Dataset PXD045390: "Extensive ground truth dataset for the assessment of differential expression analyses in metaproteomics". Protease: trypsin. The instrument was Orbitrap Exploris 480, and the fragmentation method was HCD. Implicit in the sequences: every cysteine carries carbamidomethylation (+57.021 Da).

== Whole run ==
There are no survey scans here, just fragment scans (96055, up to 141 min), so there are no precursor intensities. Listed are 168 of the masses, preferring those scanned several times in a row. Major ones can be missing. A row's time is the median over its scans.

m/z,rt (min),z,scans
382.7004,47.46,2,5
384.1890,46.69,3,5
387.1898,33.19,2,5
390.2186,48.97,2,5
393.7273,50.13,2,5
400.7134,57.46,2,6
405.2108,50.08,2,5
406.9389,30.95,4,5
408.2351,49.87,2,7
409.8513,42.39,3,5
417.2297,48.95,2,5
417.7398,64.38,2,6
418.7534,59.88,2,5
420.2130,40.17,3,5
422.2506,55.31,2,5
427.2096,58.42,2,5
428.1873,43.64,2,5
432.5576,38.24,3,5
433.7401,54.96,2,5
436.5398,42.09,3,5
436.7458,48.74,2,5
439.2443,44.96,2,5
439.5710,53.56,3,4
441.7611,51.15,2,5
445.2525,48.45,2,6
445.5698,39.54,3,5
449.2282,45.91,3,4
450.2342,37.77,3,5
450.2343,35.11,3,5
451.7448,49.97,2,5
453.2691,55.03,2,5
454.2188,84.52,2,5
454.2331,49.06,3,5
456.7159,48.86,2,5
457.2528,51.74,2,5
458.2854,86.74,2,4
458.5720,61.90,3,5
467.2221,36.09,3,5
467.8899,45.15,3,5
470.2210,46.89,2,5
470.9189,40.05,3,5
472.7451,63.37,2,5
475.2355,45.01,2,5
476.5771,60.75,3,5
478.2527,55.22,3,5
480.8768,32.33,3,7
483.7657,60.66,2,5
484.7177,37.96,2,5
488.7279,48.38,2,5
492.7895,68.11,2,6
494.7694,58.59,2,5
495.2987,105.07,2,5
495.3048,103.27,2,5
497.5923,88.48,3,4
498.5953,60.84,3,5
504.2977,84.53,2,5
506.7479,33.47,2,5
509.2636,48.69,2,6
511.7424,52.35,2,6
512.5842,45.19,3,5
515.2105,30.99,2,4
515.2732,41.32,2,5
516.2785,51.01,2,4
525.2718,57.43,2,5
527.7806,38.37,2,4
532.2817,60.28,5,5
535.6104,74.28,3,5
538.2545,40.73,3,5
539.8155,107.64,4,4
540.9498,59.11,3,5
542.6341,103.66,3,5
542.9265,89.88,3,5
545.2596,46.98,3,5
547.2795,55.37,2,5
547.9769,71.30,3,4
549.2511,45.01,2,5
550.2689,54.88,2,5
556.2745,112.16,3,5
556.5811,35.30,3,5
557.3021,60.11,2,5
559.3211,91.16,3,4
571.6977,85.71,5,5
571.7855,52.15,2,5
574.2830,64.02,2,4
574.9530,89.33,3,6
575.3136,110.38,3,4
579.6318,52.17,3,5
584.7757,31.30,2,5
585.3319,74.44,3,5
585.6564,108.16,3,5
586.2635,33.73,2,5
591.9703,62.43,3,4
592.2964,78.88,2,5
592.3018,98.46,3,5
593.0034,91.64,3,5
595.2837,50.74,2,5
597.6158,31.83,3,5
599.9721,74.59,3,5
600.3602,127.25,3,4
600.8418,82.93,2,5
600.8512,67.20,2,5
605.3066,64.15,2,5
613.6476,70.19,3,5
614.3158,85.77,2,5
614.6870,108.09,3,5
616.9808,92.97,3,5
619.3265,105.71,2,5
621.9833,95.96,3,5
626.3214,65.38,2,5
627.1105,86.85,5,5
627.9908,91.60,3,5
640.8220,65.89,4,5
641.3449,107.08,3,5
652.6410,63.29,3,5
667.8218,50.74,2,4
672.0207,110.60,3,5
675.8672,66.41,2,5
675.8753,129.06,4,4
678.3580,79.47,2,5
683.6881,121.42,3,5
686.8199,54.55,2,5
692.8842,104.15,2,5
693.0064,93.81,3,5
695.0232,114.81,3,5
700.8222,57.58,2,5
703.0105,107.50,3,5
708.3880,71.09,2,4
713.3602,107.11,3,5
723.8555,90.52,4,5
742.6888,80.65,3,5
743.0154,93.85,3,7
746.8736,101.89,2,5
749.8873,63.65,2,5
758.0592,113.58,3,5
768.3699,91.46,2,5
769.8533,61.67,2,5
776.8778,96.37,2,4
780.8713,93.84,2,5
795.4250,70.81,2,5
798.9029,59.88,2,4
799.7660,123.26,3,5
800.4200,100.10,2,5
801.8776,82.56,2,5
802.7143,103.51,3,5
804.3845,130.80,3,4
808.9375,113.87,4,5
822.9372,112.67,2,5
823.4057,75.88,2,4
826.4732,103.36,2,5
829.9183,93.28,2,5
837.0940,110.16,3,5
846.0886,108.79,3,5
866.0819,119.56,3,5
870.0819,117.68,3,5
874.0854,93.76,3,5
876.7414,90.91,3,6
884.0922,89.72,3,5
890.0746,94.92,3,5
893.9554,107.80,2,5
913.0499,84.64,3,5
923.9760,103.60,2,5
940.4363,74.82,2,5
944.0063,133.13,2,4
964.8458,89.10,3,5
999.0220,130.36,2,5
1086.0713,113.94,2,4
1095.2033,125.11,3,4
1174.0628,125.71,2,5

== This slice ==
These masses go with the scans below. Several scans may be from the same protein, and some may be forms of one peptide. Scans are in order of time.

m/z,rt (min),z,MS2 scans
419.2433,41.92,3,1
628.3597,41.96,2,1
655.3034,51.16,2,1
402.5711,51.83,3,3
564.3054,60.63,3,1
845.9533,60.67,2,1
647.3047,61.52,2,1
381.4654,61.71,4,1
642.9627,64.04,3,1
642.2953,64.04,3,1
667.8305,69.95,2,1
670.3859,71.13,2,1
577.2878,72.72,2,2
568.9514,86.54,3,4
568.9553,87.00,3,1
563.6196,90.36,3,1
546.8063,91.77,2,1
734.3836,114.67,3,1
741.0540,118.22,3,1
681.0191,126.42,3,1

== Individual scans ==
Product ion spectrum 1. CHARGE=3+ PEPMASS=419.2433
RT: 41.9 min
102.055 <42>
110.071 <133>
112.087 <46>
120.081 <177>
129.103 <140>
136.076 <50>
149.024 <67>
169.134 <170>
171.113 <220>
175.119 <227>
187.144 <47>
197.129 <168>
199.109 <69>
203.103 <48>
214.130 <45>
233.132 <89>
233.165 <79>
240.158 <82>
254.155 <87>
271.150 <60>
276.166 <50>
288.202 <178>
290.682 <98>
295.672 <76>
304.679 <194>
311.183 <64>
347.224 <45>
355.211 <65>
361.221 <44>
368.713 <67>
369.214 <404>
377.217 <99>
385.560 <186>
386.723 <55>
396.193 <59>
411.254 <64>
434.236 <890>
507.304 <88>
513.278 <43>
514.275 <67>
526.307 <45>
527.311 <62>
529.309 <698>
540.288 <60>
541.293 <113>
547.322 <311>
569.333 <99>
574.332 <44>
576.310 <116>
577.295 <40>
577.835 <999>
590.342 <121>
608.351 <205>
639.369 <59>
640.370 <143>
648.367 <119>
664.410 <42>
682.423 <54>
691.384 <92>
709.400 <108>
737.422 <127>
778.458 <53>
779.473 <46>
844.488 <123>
Top candidate: TPGRPVTLGTTR [confident]
Identified fragments:
112.09: immonium R-NH3
169.13: int. PV-CO
171.11: a_2
175.12: y_1
197.13: int. PV
199.11: b_2
203.10: int. TT
214.13: int. GR
276.17: y_2
295.67: b_6-H2O 2+
304.68: b_6 2+
311.18: int. PGR
377.22: y_3
385.56: y_11 3+
434.24: y_4
507.30: int. PGRPV
529.31: y_10 2+
547.32: y_5
569.33: int. PVTLGT
577.84: y_11 2+
590.34: b_6-H2O
608.35: b_6
648.37: y_6
691.38: b_7-H2O
709.40: b_7
844.49: y_8

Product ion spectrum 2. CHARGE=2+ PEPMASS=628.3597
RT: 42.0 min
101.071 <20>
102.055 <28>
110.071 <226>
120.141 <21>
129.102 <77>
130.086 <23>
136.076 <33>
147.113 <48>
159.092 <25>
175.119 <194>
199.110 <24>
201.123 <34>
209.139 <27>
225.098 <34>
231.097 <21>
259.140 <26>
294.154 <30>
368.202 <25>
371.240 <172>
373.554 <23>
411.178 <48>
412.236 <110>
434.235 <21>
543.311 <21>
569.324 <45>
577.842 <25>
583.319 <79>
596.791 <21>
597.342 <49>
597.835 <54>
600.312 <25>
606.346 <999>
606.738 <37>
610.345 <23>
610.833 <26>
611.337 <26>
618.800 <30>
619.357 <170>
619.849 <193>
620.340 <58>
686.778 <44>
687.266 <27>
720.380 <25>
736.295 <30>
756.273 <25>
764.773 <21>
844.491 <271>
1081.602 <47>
Same neutral mass as scan 1, in a different charge state and at about the same time. Recurring here: scan 1's b_2, y_1, y_4, y_8 and y_11 2+.
Top candidate: TPGRPVTLGTTR [fairly confident]
Identified fragments:
175.12: y_1
199.11: b_2
259.14: y_2-NH3
412.24: b_4
434.24: y_4
569.32: y_11-NH3 2+
577.84: y_11 2+
619.36: precursor-H2O 2+
619.85: precursor-NH3 2+
844.49: y_8
1081.60: b_11

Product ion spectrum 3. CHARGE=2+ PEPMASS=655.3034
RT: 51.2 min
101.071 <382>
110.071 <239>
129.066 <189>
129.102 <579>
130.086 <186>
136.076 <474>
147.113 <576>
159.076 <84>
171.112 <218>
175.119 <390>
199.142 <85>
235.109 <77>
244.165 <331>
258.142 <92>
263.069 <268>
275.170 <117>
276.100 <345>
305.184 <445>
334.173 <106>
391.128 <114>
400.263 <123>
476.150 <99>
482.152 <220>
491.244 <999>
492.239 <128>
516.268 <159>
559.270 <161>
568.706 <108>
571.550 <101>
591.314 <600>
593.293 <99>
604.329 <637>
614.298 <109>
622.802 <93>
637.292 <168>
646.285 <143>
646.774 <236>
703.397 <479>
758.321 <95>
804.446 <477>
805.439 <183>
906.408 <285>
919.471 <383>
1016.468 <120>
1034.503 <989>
Top candidate: GAM[+15.9949]DDTVIGEGTK [confident]
Identified fragments:
101.07: a_2
129.07: b_2
129.10: y_1-H2O
130.09: y_1-NH3
147.11: y_1
159.08: int. GT
171.11: int. IG
263.07: int. M[+15.9949]D
276.10: b_3
305.18: y_3
391.13: b_4
491.24: y_5
604.33: y_6
703.40: y_7
804.45: y_8
919.47: y_9
1034.50: y_10

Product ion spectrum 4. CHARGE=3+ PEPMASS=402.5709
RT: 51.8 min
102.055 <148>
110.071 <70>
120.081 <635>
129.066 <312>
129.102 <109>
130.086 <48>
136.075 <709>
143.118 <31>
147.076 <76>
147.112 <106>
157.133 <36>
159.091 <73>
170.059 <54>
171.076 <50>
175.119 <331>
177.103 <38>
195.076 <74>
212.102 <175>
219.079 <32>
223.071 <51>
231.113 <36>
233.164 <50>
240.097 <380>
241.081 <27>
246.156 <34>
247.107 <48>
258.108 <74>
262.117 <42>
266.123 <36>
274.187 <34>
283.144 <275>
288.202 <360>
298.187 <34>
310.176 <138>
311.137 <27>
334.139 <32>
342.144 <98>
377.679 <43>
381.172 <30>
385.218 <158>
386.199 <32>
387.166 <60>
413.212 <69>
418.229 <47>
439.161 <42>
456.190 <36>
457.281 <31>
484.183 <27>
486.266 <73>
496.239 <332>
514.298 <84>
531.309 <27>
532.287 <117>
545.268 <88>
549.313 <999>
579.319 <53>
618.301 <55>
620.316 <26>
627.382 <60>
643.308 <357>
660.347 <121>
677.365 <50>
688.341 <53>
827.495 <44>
Top candidate: IGAHSIIGPNVK [fairly confident]
Identified fragments:
110.07: immonium H
129.10: y_1-H2O
130.09: y_1-NH3
143.12: a_2
147.11: y_1
457.28: y_4
514.30: y_5
579.32: b_6
627.38: y_6
827.50: y_8

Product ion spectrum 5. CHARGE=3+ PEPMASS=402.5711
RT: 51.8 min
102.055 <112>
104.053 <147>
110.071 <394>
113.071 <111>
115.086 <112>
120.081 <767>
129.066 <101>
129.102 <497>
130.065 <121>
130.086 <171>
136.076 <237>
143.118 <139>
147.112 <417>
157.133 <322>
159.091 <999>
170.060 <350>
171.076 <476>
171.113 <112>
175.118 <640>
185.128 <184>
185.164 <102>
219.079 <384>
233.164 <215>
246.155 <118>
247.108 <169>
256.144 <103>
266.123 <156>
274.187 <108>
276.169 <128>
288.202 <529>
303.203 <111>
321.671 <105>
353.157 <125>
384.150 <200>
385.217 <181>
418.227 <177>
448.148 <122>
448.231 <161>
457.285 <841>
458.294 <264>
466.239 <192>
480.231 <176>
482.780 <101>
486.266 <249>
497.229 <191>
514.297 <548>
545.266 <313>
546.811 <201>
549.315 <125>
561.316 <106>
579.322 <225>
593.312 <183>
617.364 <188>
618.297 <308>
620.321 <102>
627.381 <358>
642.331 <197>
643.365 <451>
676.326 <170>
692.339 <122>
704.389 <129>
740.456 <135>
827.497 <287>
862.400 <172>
Same precursor as scan 4 and at about the same time. The peaks in common include scan 4's b_6, y_1, y_5, y_6 and y_8.
Top candidate: IGAHSIIGPNVK [confident]
Identified fragments:
110.07: immonium H
129.10: y_1-H2O
130.09: y_1-NH3
143.12: a_2
147.11: y_1
171.11: b_2
266.12: int. GAH
353.16: int. GAHS
448.23: b_5-H2O
466.24: b_5
482.78: y_9 2+
514.30: y_5
546.81: y_11 2+
561.32: b_6-H2O
579.32: b_6
627.38: y_6
740.46: y_7
827.50: y_8

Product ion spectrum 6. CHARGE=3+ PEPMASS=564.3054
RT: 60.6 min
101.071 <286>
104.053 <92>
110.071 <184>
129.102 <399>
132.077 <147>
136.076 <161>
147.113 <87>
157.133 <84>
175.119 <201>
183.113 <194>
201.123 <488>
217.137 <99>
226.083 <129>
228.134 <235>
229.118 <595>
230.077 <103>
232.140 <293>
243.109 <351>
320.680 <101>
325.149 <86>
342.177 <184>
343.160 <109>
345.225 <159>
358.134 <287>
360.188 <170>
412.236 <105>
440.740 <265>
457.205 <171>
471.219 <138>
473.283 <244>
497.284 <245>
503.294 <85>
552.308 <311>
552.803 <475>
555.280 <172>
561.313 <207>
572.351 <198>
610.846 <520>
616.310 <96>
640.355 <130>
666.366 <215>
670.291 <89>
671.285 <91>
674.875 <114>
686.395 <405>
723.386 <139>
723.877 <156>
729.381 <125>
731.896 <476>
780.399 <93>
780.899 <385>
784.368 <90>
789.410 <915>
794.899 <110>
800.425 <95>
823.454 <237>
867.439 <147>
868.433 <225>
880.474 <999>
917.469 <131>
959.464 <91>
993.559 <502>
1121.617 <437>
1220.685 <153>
Top candidate: IDNQVQIGHNVQIGR [confident]
Identified fragments:
101.07: immonium Q
110.07: immonium H
175.12: y_1
201.12: a_2
228.13: int. QV
229.12: b_2
230.08: int. DN
232.14: y_2
243.11: int. NQ
325.15: b_3-H2O
342.18: int. NQV
343.16: b_3
345.23: y_3
358.13: int. DNQ
440.74: y_8 2+
457.21: int. DNQV
471.22: b_4
473.28: y_4
497.28: y_9 2+
552.80: y_10-NH3 2+
561.31: y_10 2+
572.35: y_5
610.85: y_11 2+
666.37: y_12-NH3 2+
674.88: y_12 2+
686.40: y_6
723.39: y_13-NH3 2+
731.90: y_13 2+
780.40: y_14-H2O 2+
780.90: y_14-NH3 2+
789.41: y_14 2+
823.45: y_7
880.47: y_8
993.56: y_9
1121.62: y_10
1220.69: y_11

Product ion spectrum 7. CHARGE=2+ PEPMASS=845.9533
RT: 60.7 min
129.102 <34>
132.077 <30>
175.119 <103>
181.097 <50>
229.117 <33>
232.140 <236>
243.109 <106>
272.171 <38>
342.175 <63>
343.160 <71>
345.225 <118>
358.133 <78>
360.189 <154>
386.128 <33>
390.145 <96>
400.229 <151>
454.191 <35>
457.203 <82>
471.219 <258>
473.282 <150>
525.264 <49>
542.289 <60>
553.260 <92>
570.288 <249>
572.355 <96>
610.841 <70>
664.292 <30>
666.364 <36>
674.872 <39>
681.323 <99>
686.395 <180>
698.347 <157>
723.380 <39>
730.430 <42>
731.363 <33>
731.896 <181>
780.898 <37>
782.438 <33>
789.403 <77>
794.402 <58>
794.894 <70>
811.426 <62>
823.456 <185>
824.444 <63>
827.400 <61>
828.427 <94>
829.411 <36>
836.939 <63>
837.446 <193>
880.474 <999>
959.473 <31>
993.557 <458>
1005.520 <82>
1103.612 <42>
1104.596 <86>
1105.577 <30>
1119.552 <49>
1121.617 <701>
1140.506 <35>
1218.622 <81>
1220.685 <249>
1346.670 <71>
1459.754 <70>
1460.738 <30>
Same neutral mass as scan 6, at another charge and at about the same time. Recurring here: scan 6's y_8, y_9, y_10, y_11, y_11 2+, y_12 2+, y_13 2+ and y_14 2+.
Top candidate: IDNQVQIGHNVQIGR [confident]
Identified fragments:
175.12: y_1
229.12: b_2
232.14: y_2
243.11: int. NQ
342.18: int. NQV
343.16: b_3
345.23: y_3
358.13: int. DNQ
454.19: b_4-NH3
457.20: int. DNQV
471.22: b_4
473.28: y_4
542.29: a_5
553.26: b_5-NH3
570.29: b_5
572.36: y_5
610.84: y_11 2+
666.36: y_12-NH3 2+
674.87: y_12 2+
681.32: b_6-NH3
686.40: y_6
698.35: b_6
723.38: y_13-NH3 2+
731.90: y_13 2+
780.90: y_14-NH3 2+
789.40: y_14 2+
794.40: b_7-NH3
811.43: b_7
823.46: y_7
836.94: precursor-H2O 2+
837.45: precursor-NH3 2+
880.47: y_8
993.56: y_9
1005.52: b_9
1104.60: y_10-NH3
1119.55: b_10
1121.62: y_10
1218.62: b_11
1220.69: y_11
1346.67: b_12
1459.75: b_13

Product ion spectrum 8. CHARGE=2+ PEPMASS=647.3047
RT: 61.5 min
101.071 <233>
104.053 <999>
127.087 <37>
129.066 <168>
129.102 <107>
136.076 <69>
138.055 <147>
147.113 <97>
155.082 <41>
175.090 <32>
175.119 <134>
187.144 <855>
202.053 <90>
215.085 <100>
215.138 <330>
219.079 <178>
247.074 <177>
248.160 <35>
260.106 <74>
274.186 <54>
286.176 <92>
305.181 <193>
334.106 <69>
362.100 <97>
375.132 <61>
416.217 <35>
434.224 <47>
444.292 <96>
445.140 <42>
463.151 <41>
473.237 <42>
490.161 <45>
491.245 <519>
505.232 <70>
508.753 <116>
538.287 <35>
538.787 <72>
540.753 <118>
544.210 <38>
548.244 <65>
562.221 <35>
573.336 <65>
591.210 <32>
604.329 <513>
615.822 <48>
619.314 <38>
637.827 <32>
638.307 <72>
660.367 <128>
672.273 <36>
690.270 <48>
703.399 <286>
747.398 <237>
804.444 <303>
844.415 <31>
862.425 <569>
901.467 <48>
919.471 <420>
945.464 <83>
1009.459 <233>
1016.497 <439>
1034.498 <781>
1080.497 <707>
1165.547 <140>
Against scan 3, this peptide measures about 16.00 Da lighter. The peaks in common include scan 3's y_1, y_3, y_5, y_6, y_7, y_8, y_9 and y_10. Shifted by that mass: scan 3's b_3 to 260.11, b_4 to 375.13.
Top candidate: GAMDDTVIGEGTK [confident]
Identified fragments:
101.07: a_2
104.05: immonium M
129.07: b_2
129.10: y_1-H2O
147.11: y_1
219.08: int. MD-CO
247.07: int. MD
248.16: y_2
260.11: b_3
305.18: y_3
362.10: int. MDD
375.13: b_4
416.22: y_4-H2O
434.22: y_4
463.15: int. MDDT
473.24: y_5-H2O
490.16: b_5
491.25: y_5
508.75: y_10-H2O 2+
591.21: b_6
604.33: y_6
690.27: b_7
703.40: y_7
804.44: y_8
901.47: y_9-H2O
919.47: y_9
1016.50: y_10-H2O
1034.50: y_10
1165.55: y_11

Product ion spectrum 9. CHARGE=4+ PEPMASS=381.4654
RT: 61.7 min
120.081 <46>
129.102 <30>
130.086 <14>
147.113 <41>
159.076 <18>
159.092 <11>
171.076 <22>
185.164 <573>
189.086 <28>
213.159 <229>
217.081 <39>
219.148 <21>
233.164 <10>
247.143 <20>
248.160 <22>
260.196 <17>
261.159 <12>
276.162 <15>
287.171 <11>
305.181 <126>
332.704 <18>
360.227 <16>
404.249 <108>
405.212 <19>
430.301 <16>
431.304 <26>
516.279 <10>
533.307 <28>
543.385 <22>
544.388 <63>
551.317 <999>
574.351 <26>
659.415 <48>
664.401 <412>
Top candidate: LPEKTDVHAIMLR [tentative]
Identified fragments:
276.16: b_5-H2O 2+
551.32: b_5-H2O

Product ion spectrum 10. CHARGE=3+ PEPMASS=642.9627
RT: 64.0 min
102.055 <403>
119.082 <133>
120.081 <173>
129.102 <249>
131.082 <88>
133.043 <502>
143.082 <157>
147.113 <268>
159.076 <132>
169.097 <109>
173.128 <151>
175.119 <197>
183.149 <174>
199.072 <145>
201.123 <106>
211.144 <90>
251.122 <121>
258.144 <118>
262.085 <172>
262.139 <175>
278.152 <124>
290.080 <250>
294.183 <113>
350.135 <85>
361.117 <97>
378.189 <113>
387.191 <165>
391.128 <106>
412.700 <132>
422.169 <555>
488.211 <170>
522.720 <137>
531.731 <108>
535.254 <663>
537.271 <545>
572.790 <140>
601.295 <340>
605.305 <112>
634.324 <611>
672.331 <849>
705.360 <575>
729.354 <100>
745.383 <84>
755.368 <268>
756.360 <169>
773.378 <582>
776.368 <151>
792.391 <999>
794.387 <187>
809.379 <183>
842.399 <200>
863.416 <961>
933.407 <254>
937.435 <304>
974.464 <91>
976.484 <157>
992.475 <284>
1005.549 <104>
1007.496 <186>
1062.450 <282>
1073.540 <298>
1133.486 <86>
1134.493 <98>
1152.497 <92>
Top candidate: SRDELATCEASAVICDK via the M+2 peak [confident]
Identified fragments:
102.06: immonium E
129.10: y_1-H2O
131.08: int. AS-CO
133.04: immonium C(cam)
147.11: y_1
159.08: int. AS
258.14: int. SAV
262.09: int. TC
262.14: y_2
290.08: int. CE
361.12: int. CEA
378.19: b_7-H2O 2+
387.19: b_7 2+
391.13: int. TCE
422.17: y_3
488.21: b_4
522.72: b_9-H2O 2+
531.73: b_9 2+
535.25: y_4
601.30: b_5
634.32: y_5
672.33: b_6
705.36: y_6
745.38: a_7
755.37: b_7-H2O
756.36: b_7-NH3
773.38: b_7
792.39: y_7
863.42: y_8
933.41: b_8
974.46: y_9-H2O
992.48: y_9
1062.45: b_9
1133.49: b_10
1134.49: y_10-H2O
1152.50: y_10

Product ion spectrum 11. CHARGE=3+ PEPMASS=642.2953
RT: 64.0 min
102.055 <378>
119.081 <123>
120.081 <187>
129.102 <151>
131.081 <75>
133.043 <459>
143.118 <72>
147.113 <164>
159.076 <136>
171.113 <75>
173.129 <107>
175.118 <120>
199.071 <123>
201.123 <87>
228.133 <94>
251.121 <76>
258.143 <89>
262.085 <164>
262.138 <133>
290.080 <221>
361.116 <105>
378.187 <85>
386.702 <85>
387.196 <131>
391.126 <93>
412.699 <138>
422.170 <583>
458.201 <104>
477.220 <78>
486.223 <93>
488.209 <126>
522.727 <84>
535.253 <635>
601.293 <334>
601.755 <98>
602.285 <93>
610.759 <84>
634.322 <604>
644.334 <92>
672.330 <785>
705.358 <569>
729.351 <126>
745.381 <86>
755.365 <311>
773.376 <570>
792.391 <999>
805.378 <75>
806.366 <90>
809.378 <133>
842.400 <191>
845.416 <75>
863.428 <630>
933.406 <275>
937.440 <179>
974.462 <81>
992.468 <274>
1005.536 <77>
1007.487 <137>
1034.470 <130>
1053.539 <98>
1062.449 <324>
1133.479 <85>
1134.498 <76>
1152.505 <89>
Top candidate: SRDELATCEASAVICDK [confident]
Identified fragments:
102.06: immonium E
129.10: y_1-H2O
131.08: int. AS-CO
133.04: immonium C(cam)
143.12: int. AV-CO
147.11: y_1
159.08: int. AS
171.11: int. AV
258.14: int. SAV
262.09: int. TC
262.14: y_2
290.08: int. CE
361.12: int. CEA
378.19: b_7-H2O 2+
387.20: b_7 2+
391.13: int. TCE
422.17: y_3
458.20: b_8-H2O 2+
488.21: b_4
522.73: b_9-H2O 2+
535.25: y_4
601.29: b_5
601.76: b_11-H2O 2+
610.76: b_11 2+
634.32: y_5
644.33: a_6
672.33: b_6
705.36: y_6
745.38: a_7
755.37: b_7-H2O
773.38: b_7
792.39: y_7
845.42: y_8-H2O
863.43: y_8
933.41: b_8
974.46: y_9-H2O
992.47: y_9
1062.45: b_9
1133.48: b_10
1134.50: y_10-H2O
1152.51: y_10

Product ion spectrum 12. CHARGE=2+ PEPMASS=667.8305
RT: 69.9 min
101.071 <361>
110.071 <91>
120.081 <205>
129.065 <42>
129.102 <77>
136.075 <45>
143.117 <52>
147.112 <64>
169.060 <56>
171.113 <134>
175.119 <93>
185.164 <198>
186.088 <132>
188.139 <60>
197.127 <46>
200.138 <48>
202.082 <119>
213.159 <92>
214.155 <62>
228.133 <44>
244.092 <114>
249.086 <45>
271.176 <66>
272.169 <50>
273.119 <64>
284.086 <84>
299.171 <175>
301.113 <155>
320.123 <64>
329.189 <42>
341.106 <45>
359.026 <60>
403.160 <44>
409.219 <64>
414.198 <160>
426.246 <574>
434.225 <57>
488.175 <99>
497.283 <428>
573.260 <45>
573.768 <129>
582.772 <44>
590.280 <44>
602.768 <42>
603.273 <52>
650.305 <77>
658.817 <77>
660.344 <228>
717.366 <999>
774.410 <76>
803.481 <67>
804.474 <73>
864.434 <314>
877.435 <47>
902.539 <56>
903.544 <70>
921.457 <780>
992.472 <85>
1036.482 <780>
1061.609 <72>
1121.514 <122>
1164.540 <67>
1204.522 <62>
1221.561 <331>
Top candidate: IGQDGFGYAPGPR [confident]
Identified fragments:
101.07: immonium Q
120.08: immonium F
136.08: immonium Y
143.12: a_2
171.11: b_2
175.12: y_1
186.09: int. GQ
244.09: int. QD
271.18: a_3
272.17: y_2
299.17: b_3
301.11: int. GQD
320.12: int. DGF
329.19: y_3
409.22: y_4-NH3
414.20: b_4
426.25: y_4
497.28: y_5
573.77: y_11-H2O 2+
582.77: y_11 2+
602.77: y_12-NH3 2+
603.27: y_12-NH3 2+ 13C
658.82: precursor-H2O 2+
660.34: y_6
717.37: y_7
864.43: y_8
921.46: y_9
1036.48: y_10
1164.54: y_11
1221.56: y_12

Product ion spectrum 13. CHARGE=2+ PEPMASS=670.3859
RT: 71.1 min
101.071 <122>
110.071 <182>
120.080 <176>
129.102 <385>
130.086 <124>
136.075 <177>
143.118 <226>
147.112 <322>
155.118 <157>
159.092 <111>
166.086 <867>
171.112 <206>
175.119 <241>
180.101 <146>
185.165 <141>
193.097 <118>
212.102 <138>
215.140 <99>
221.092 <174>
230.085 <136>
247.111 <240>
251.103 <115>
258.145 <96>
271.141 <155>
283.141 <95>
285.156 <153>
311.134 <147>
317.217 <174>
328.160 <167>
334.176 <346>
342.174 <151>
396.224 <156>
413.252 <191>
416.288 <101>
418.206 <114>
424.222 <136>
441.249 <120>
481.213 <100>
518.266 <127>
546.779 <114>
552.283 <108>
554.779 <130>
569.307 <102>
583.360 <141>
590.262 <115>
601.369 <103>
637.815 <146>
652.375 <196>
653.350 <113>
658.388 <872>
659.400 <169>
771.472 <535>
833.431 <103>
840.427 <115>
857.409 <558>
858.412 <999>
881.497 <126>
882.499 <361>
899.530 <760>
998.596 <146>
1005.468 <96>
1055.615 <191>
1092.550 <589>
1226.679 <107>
Top candidate: IGNGVQIGGQVGIK [confident]
Identified fragments:
101.07: immonium Q
129.10: y_1-H2O
130.09: y_1-NH3
143.12: a_2
147.11: y_1
171.11: b_2
271.14: int. NGV
285.16: b_3
317.22: y_3
328.16: int. GNGV
342.17: b_4
413.25: a_5
416.29: y_4
424.22: b_5-NH3
441.25: b_5
552.28: b_6-NH3
569.31: b_6
601.37: y_6
658.39: y_7
771.47: y_8
882.50: y_9-NH3
899.53: y_9
998.60: y_10
1055.62: y_11
1226.68: y_13

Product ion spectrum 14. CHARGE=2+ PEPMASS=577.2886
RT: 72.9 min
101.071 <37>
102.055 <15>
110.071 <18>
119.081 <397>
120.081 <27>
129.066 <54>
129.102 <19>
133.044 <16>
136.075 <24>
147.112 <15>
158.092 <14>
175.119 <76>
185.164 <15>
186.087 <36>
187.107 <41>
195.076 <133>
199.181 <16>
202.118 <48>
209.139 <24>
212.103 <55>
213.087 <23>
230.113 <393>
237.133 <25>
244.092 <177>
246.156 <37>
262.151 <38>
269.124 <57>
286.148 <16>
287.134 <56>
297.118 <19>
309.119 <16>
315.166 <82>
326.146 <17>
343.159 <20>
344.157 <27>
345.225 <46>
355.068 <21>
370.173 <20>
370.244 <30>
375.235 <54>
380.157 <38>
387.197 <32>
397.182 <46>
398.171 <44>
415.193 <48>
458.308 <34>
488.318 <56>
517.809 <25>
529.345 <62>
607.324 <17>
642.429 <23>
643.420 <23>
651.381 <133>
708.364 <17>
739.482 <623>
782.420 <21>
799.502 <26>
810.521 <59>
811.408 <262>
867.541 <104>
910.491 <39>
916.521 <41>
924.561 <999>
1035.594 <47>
Top candidate: AGDVCYILSR [confident]
Identified fragments:
101.07: a_2
129.07: b_2
133.04: immonium C(cam)
136.08: immonium Y
158.09: y_1-NH3
175.12: y_1
244.09: b_3
262.15: y_2
315.17: a_4
343.16: b_4
375.24: y_3
488.32: y_4
651.38: y_5
811.41: y_6
910.49: y_7
Probable second peptide in the scan: TQGGAPLALVAR, charge 2, m/z 577.34; its peaks: b_2 230.11, y_2 246.16, b_3 287.13, b_4 344.16, y_3 345.23, b_5 415.19, y_4 458.31, y_5 529.35, y_6 642.43, y_7 739.48, y_8 810.52, y_9 867.54, y_10 924.56

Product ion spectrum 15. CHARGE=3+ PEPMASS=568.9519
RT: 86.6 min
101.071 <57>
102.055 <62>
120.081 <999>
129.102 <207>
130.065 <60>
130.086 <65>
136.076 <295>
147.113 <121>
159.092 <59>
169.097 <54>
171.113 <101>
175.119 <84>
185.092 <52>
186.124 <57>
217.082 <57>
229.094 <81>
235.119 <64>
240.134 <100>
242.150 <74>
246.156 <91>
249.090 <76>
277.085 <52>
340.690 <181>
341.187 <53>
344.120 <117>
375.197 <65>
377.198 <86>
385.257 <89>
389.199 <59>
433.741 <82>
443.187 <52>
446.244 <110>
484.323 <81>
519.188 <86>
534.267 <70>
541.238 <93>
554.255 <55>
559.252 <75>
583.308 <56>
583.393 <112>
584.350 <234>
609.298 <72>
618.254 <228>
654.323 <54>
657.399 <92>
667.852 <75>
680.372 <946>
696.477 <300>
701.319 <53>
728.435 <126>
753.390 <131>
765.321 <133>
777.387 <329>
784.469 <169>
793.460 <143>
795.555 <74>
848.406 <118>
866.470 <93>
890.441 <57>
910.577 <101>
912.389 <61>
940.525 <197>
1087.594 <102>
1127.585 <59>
Top candidate: M[+15.9949]EQNVFFLPHEGLK [confident]
Identified fragments:
101.07: immonium Q
102.06: immonium E
120.08: immonium F
129.10: y_1-H2O
130.09: y_1-NH3
147.11: y_1
171.11: int. GL
235.12: int. PH
249.09: a_2
277.09: b_2
340.69: y_6 2+
519.19: b_4
534.27: int. PHEGL
554.26: b_5-CH4SO
618.25: b_5
680.37: y_6
765.32: b_6
793.46: y_7
912.39: b_7
940.53: y_8
1087.59: y_9
Probable second peptide in the scan: NNDVLVVPIR, charge 2, m/z 569.83; its peaks: y_1 175.12, b_2 229.09, b_3 344.12, y_3 385.26, b_4 443.19, y_4 484.32, y_5 583.39, y_6 696.48, y_8 910.58

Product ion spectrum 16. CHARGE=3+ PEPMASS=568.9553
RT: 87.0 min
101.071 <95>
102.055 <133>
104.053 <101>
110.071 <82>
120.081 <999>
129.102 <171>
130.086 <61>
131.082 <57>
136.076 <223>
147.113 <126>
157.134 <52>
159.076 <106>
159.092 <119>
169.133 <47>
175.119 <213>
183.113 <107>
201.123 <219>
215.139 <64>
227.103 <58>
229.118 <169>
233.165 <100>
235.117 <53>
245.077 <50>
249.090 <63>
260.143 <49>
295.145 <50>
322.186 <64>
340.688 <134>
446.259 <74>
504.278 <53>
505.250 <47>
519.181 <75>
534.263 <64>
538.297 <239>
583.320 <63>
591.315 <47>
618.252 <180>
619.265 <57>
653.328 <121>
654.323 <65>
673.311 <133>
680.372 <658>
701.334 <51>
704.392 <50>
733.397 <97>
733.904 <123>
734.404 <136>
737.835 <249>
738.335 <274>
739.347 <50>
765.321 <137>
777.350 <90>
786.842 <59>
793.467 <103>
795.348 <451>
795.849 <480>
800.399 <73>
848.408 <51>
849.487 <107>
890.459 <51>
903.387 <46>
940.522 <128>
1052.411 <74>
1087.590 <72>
The same precursor as scan 15 and at about the same time. Recurring here: that scan's b_4, b_5, b_6, y_1, y_6, y_6 2+, y_8 and y_9.
Top candidate: M[+15.9949]EQNVFFLPHEGLK [confident]
Identified fragments:
101.07: immonium Q
102.06: immonium E
104.05: immonium M
110.07: immonium H
120.08: immonium F
129.10: y_1-H2O
130.09: y_1-NH3
147.11: y_1
249.09: a_2
340.69: y_6 2+
446.26: y_4
519.18: b_4
534.26: int. PHEGL
583.32: y_5
618.25: b_5
680.37: y_6
765.32: b_6
940.52: y_8
1087.59: y_9

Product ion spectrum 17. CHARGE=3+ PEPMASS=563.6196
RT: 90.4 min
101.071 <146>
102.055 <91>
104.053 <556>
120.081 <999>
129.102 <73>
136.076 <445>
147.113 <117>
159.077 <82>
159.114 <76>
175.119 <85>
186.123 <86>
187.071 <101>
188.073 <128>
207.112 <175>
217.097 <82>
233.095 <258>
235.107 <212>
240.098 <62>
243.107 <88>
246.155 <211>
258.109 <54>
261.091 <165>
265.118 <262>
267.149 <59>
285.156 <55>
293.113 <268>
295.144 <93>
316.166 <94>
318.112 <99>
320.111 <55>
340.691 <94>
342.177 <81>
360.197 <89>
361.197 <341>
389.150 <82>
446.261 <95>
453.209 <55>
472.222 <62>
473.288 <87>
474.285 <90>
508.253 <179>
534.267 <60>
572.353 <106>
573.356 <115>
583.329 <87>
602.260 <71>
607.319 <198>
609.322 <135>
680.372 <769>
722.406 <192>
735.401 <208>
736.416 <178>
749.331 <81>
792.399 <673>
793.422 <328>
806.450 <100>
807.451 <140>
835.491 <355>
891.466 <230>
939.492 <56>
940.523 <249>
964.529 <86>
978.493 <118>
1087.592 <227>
Relative to scan 15, this peptide measures about 16.00 Da lighter. Shared peaks include scan 15's y_1, y_6, y_6 2+, y_8 and y_9. Shifted by that mass: that scan's b_2 to 261.09, b_5 to 602.26, b_6 to 749.33.
Top candidate: MEQNVFFLPHEGLK [confident]
Identified fragments:
101.07: immonium Q
102.06: immonium E
104.05: immonium M
120.08: immonium F
129.10: y_1-H2O
147.11: y_1
159.11: y_3 2+
233.10: a_2
261.09: b_2
340.69: y_6 2+
342.18: int. QNV
389.15: b_3
446.26: y_4
534.27: int. PHEGL
583.33: y_5
602.26: b_5
680.37: y_6
749.33: b_6
940.52: y_8
1087.59: y_9
Probable second peptide in the scan: FSVGQVFDAR, charge 2, m/z 563.29; its peaks: y_1 175.12, b_2 235.11, y_2 246.16, y_4 508.25, y_5 607.32, y_7 792.40, y_8 891.47

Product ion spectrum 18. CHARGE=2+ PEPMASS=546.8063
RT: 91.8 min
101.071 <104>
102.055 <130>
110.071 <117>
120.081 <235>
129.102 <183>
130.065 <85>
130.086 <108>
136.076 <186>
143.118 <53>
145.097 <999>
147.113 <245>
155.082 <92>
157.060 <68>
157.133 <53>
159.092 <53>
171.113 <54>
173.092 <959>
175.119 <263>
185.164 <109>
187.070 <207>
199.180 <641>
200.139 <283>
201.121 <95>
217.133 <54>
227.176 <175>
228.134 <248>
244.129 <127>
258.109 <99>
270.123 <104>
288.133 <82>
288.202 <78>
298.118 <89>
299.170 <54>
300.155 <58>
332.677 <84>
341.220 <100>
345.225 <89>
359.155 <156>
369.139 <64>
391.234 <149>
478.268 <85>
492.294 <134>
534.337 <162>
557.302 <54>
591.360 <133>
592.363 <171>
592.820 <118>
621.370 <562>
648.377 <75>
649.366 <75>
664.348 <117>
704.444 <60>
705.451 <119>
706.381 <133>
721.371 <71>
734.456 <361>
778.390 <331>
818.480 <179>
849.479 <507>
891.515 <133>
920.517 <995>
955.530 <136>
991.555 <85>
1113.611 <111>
Top candidate: TAADLSFVIR [confident]
Identified fragments:
120.08: immonium F
145.10: a_2
155.08: b_2-H2O
173.09: b_2
175.12: y_1
187.07: int. AD
201.12: int. LS
244.13: b_3
258.11: int. AAD
288.20: y_2
300.16: int. ADL
359.16: b_4
534.34: y_4
621.37: y_5
734.46: y_6
849.48: y_7
920.52: y_8
991.56: y_9
Probable second peptide in the scan: IINIASAHGLVASPFK, charge 3, m/z 546.65; its peaks: y_1 147.11, b_2 227.18, b_3 341.22, y_3 391.23, y_4 478.27, y_8 818.48, y_9 955.53, y_11 1113.61

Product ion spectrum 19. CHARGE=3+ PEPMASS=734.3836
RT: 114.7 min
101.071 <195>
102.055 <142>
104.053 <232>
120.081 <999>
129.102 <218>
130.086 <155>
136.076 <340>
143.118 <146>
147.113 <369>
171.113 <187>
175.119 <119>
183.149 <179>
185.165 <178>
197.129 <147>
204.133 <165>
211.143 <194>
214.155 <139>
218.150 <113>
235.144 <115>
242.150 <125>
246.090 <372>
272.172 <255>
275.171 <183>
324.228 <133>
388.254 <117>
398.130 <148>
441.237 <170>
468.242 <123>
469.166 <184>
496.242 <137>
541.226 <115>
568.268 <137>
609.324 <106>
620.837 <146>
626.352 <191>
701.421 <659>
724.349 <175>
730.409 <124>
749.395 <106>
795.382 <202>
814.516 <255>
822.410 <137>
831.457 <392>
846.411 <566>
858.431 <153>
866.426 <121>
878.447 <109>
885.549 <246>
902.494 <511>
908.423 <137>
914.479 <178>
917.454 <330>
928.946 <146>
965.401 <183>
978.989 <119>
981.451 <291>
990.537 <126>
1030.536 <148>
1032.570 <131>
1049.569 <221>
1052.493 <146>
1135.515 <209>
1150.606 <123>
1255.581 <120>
Top candidate: not identified

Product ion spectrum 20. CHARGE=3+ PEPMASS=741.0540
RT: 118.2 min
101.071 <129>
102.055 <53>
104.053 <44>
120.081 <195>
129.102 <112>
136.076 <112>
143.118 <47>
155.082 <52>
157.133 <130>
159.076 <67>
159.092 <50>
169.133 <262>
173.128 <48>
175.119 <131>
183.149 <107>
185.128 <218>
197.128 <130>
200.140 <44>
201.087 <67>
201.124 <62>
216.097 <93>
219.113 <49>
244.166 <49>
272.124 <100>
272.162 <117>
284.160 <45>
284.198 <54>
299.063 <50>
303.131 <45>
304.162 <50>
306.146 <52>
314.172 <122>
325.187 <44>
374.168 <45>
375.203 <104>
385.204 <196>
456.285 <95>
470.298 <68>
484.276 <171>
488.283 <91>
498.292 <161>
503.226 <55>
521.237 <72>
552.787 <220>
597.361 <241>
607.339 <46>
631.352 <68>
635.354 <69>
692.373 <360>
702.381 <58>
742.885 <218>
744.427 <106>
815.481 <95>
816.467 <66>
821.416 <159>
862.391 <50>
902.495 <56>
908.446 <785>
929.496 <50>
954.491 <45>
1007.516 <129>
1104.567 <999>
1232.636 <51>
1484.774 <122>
Top candidate: IAEALVFASSQPVSEGFLAER [confident]
Identified fragments:
101.07: immonium Q
102.06: immonium E
120.08: immonium F
157.13: a_2
159.08: int. AS
169.13: int. PV-CO
175.12: y_1
185.13: b_2
197.13: int. PV
201.09: int. AE
216.10: int. SQ
219.11: int. FA
272.12: int. AEA
284.16: int. PVS
284.20: int. ALV
303.13: int. SSQ
304.16: y_2
306.15: int. FAS
314.17: b_3
325.19: int. QPV
374.17: int. ASSQ
375.20: y_3
385.20: b_4
470.30: a_5
488.28: y_4
498.29: b_5
552.79: y_10 2+
597.36: b_6
635.35: y_5
692.37: y_6
744.43: b_7
821.42: y_7
902.50: b_9
908.45: y_8
954.49: y_18 2+
1007.52: y_9
1104.57: y_10
1232.64: y_11

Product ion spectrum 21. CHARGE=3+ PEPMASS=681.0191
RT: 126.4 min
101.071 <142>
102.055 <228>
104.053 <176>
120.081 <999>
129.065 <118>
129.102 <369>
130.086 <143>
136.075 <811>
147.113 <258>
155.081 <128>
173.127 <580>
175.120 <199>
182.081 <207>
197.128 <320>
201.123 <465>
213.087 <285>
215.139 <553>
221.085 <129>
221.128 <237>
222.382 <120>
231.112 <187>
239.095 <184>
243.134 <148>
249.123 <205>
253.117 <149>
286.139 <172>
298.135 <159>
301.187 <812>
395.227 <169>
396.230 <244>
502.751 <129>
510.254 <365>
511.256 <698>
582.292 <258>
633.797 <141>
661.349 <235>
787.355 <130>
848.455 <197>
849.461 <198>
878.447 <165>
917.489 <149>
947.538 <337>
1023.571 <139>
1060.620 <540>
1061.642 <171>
Top candidate: no peptide assigned

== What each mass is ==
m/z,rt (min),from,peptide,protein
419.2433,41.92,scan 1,TPGRPVTLGTTR,scpB
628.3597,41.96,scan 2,TPGRPVTLGTTR,scpB
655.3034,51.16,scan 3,GAM[+15.9949]DDTVIGEGTK,lpxD
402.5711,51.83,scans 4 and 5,IGAHSIIGPNVK,lpxD
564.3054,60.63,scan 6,IDNQVQIGHNVQIGR,lpxD
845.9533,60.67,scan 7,IDNQVQIGHNVQIGR,lpxD
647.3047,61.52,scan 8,GAMDDTVIGEGTK,lpxD
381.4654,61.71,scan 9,LPEKTDVHAIMLR (uncertain),"scpB, if the peptide is right"
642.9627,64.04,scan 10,SRDELATCEASAVICDK via the M+2 peak,lpxD
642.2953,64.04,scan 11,SRDELATCEASAVICDK,lpxD
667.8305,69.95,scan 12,IGQDGFGYAPGPR,lpxD
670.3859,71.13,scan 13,IGNGVQIGGQVGIK,lpxD
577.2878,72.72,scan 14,AGDVCYILSR,lpxD
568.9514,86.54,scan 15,M[+15.9949]EQNVFFLPHEGLK,lpxD
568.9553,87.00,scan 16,M[+15.9949]EQNVFFLPHEGLK,lpxD
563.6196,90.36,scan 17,MEQNVFFLPHEGLK,lpxD
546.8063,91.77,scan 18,TAADLSFVIR,scpB
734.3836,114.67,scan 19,unlabelled,-
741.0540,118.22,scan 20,IAEALVFASSQPVSEGFLAER,scpB
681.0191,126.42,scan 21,unlabelled,-

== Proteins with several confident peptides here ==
- Scans 1, 2, 18 and 20: 3 peptides of Chromosome segregation and condensation protein B (scpB, Q1MHM6, Rhizobium johnstonii). These scans cover residues 30-50, 86-95 and 156-167 of its 238 residues. Scan 9 may belong here too.
- Scans 3, 4, 5, 6, 7, 8, 10, 11, 12, 13, 14, 15, 16 and 17: 8 peptides of UDP-3-O-acylglucosamine N-acyltransferase (lpxD, Q1MH46, Rhizobium johnstonii). These scans cover residues 1-14, 47-56, 58-74, 155-166, 196-208, 236-263 and 279-292 of its 354 residues.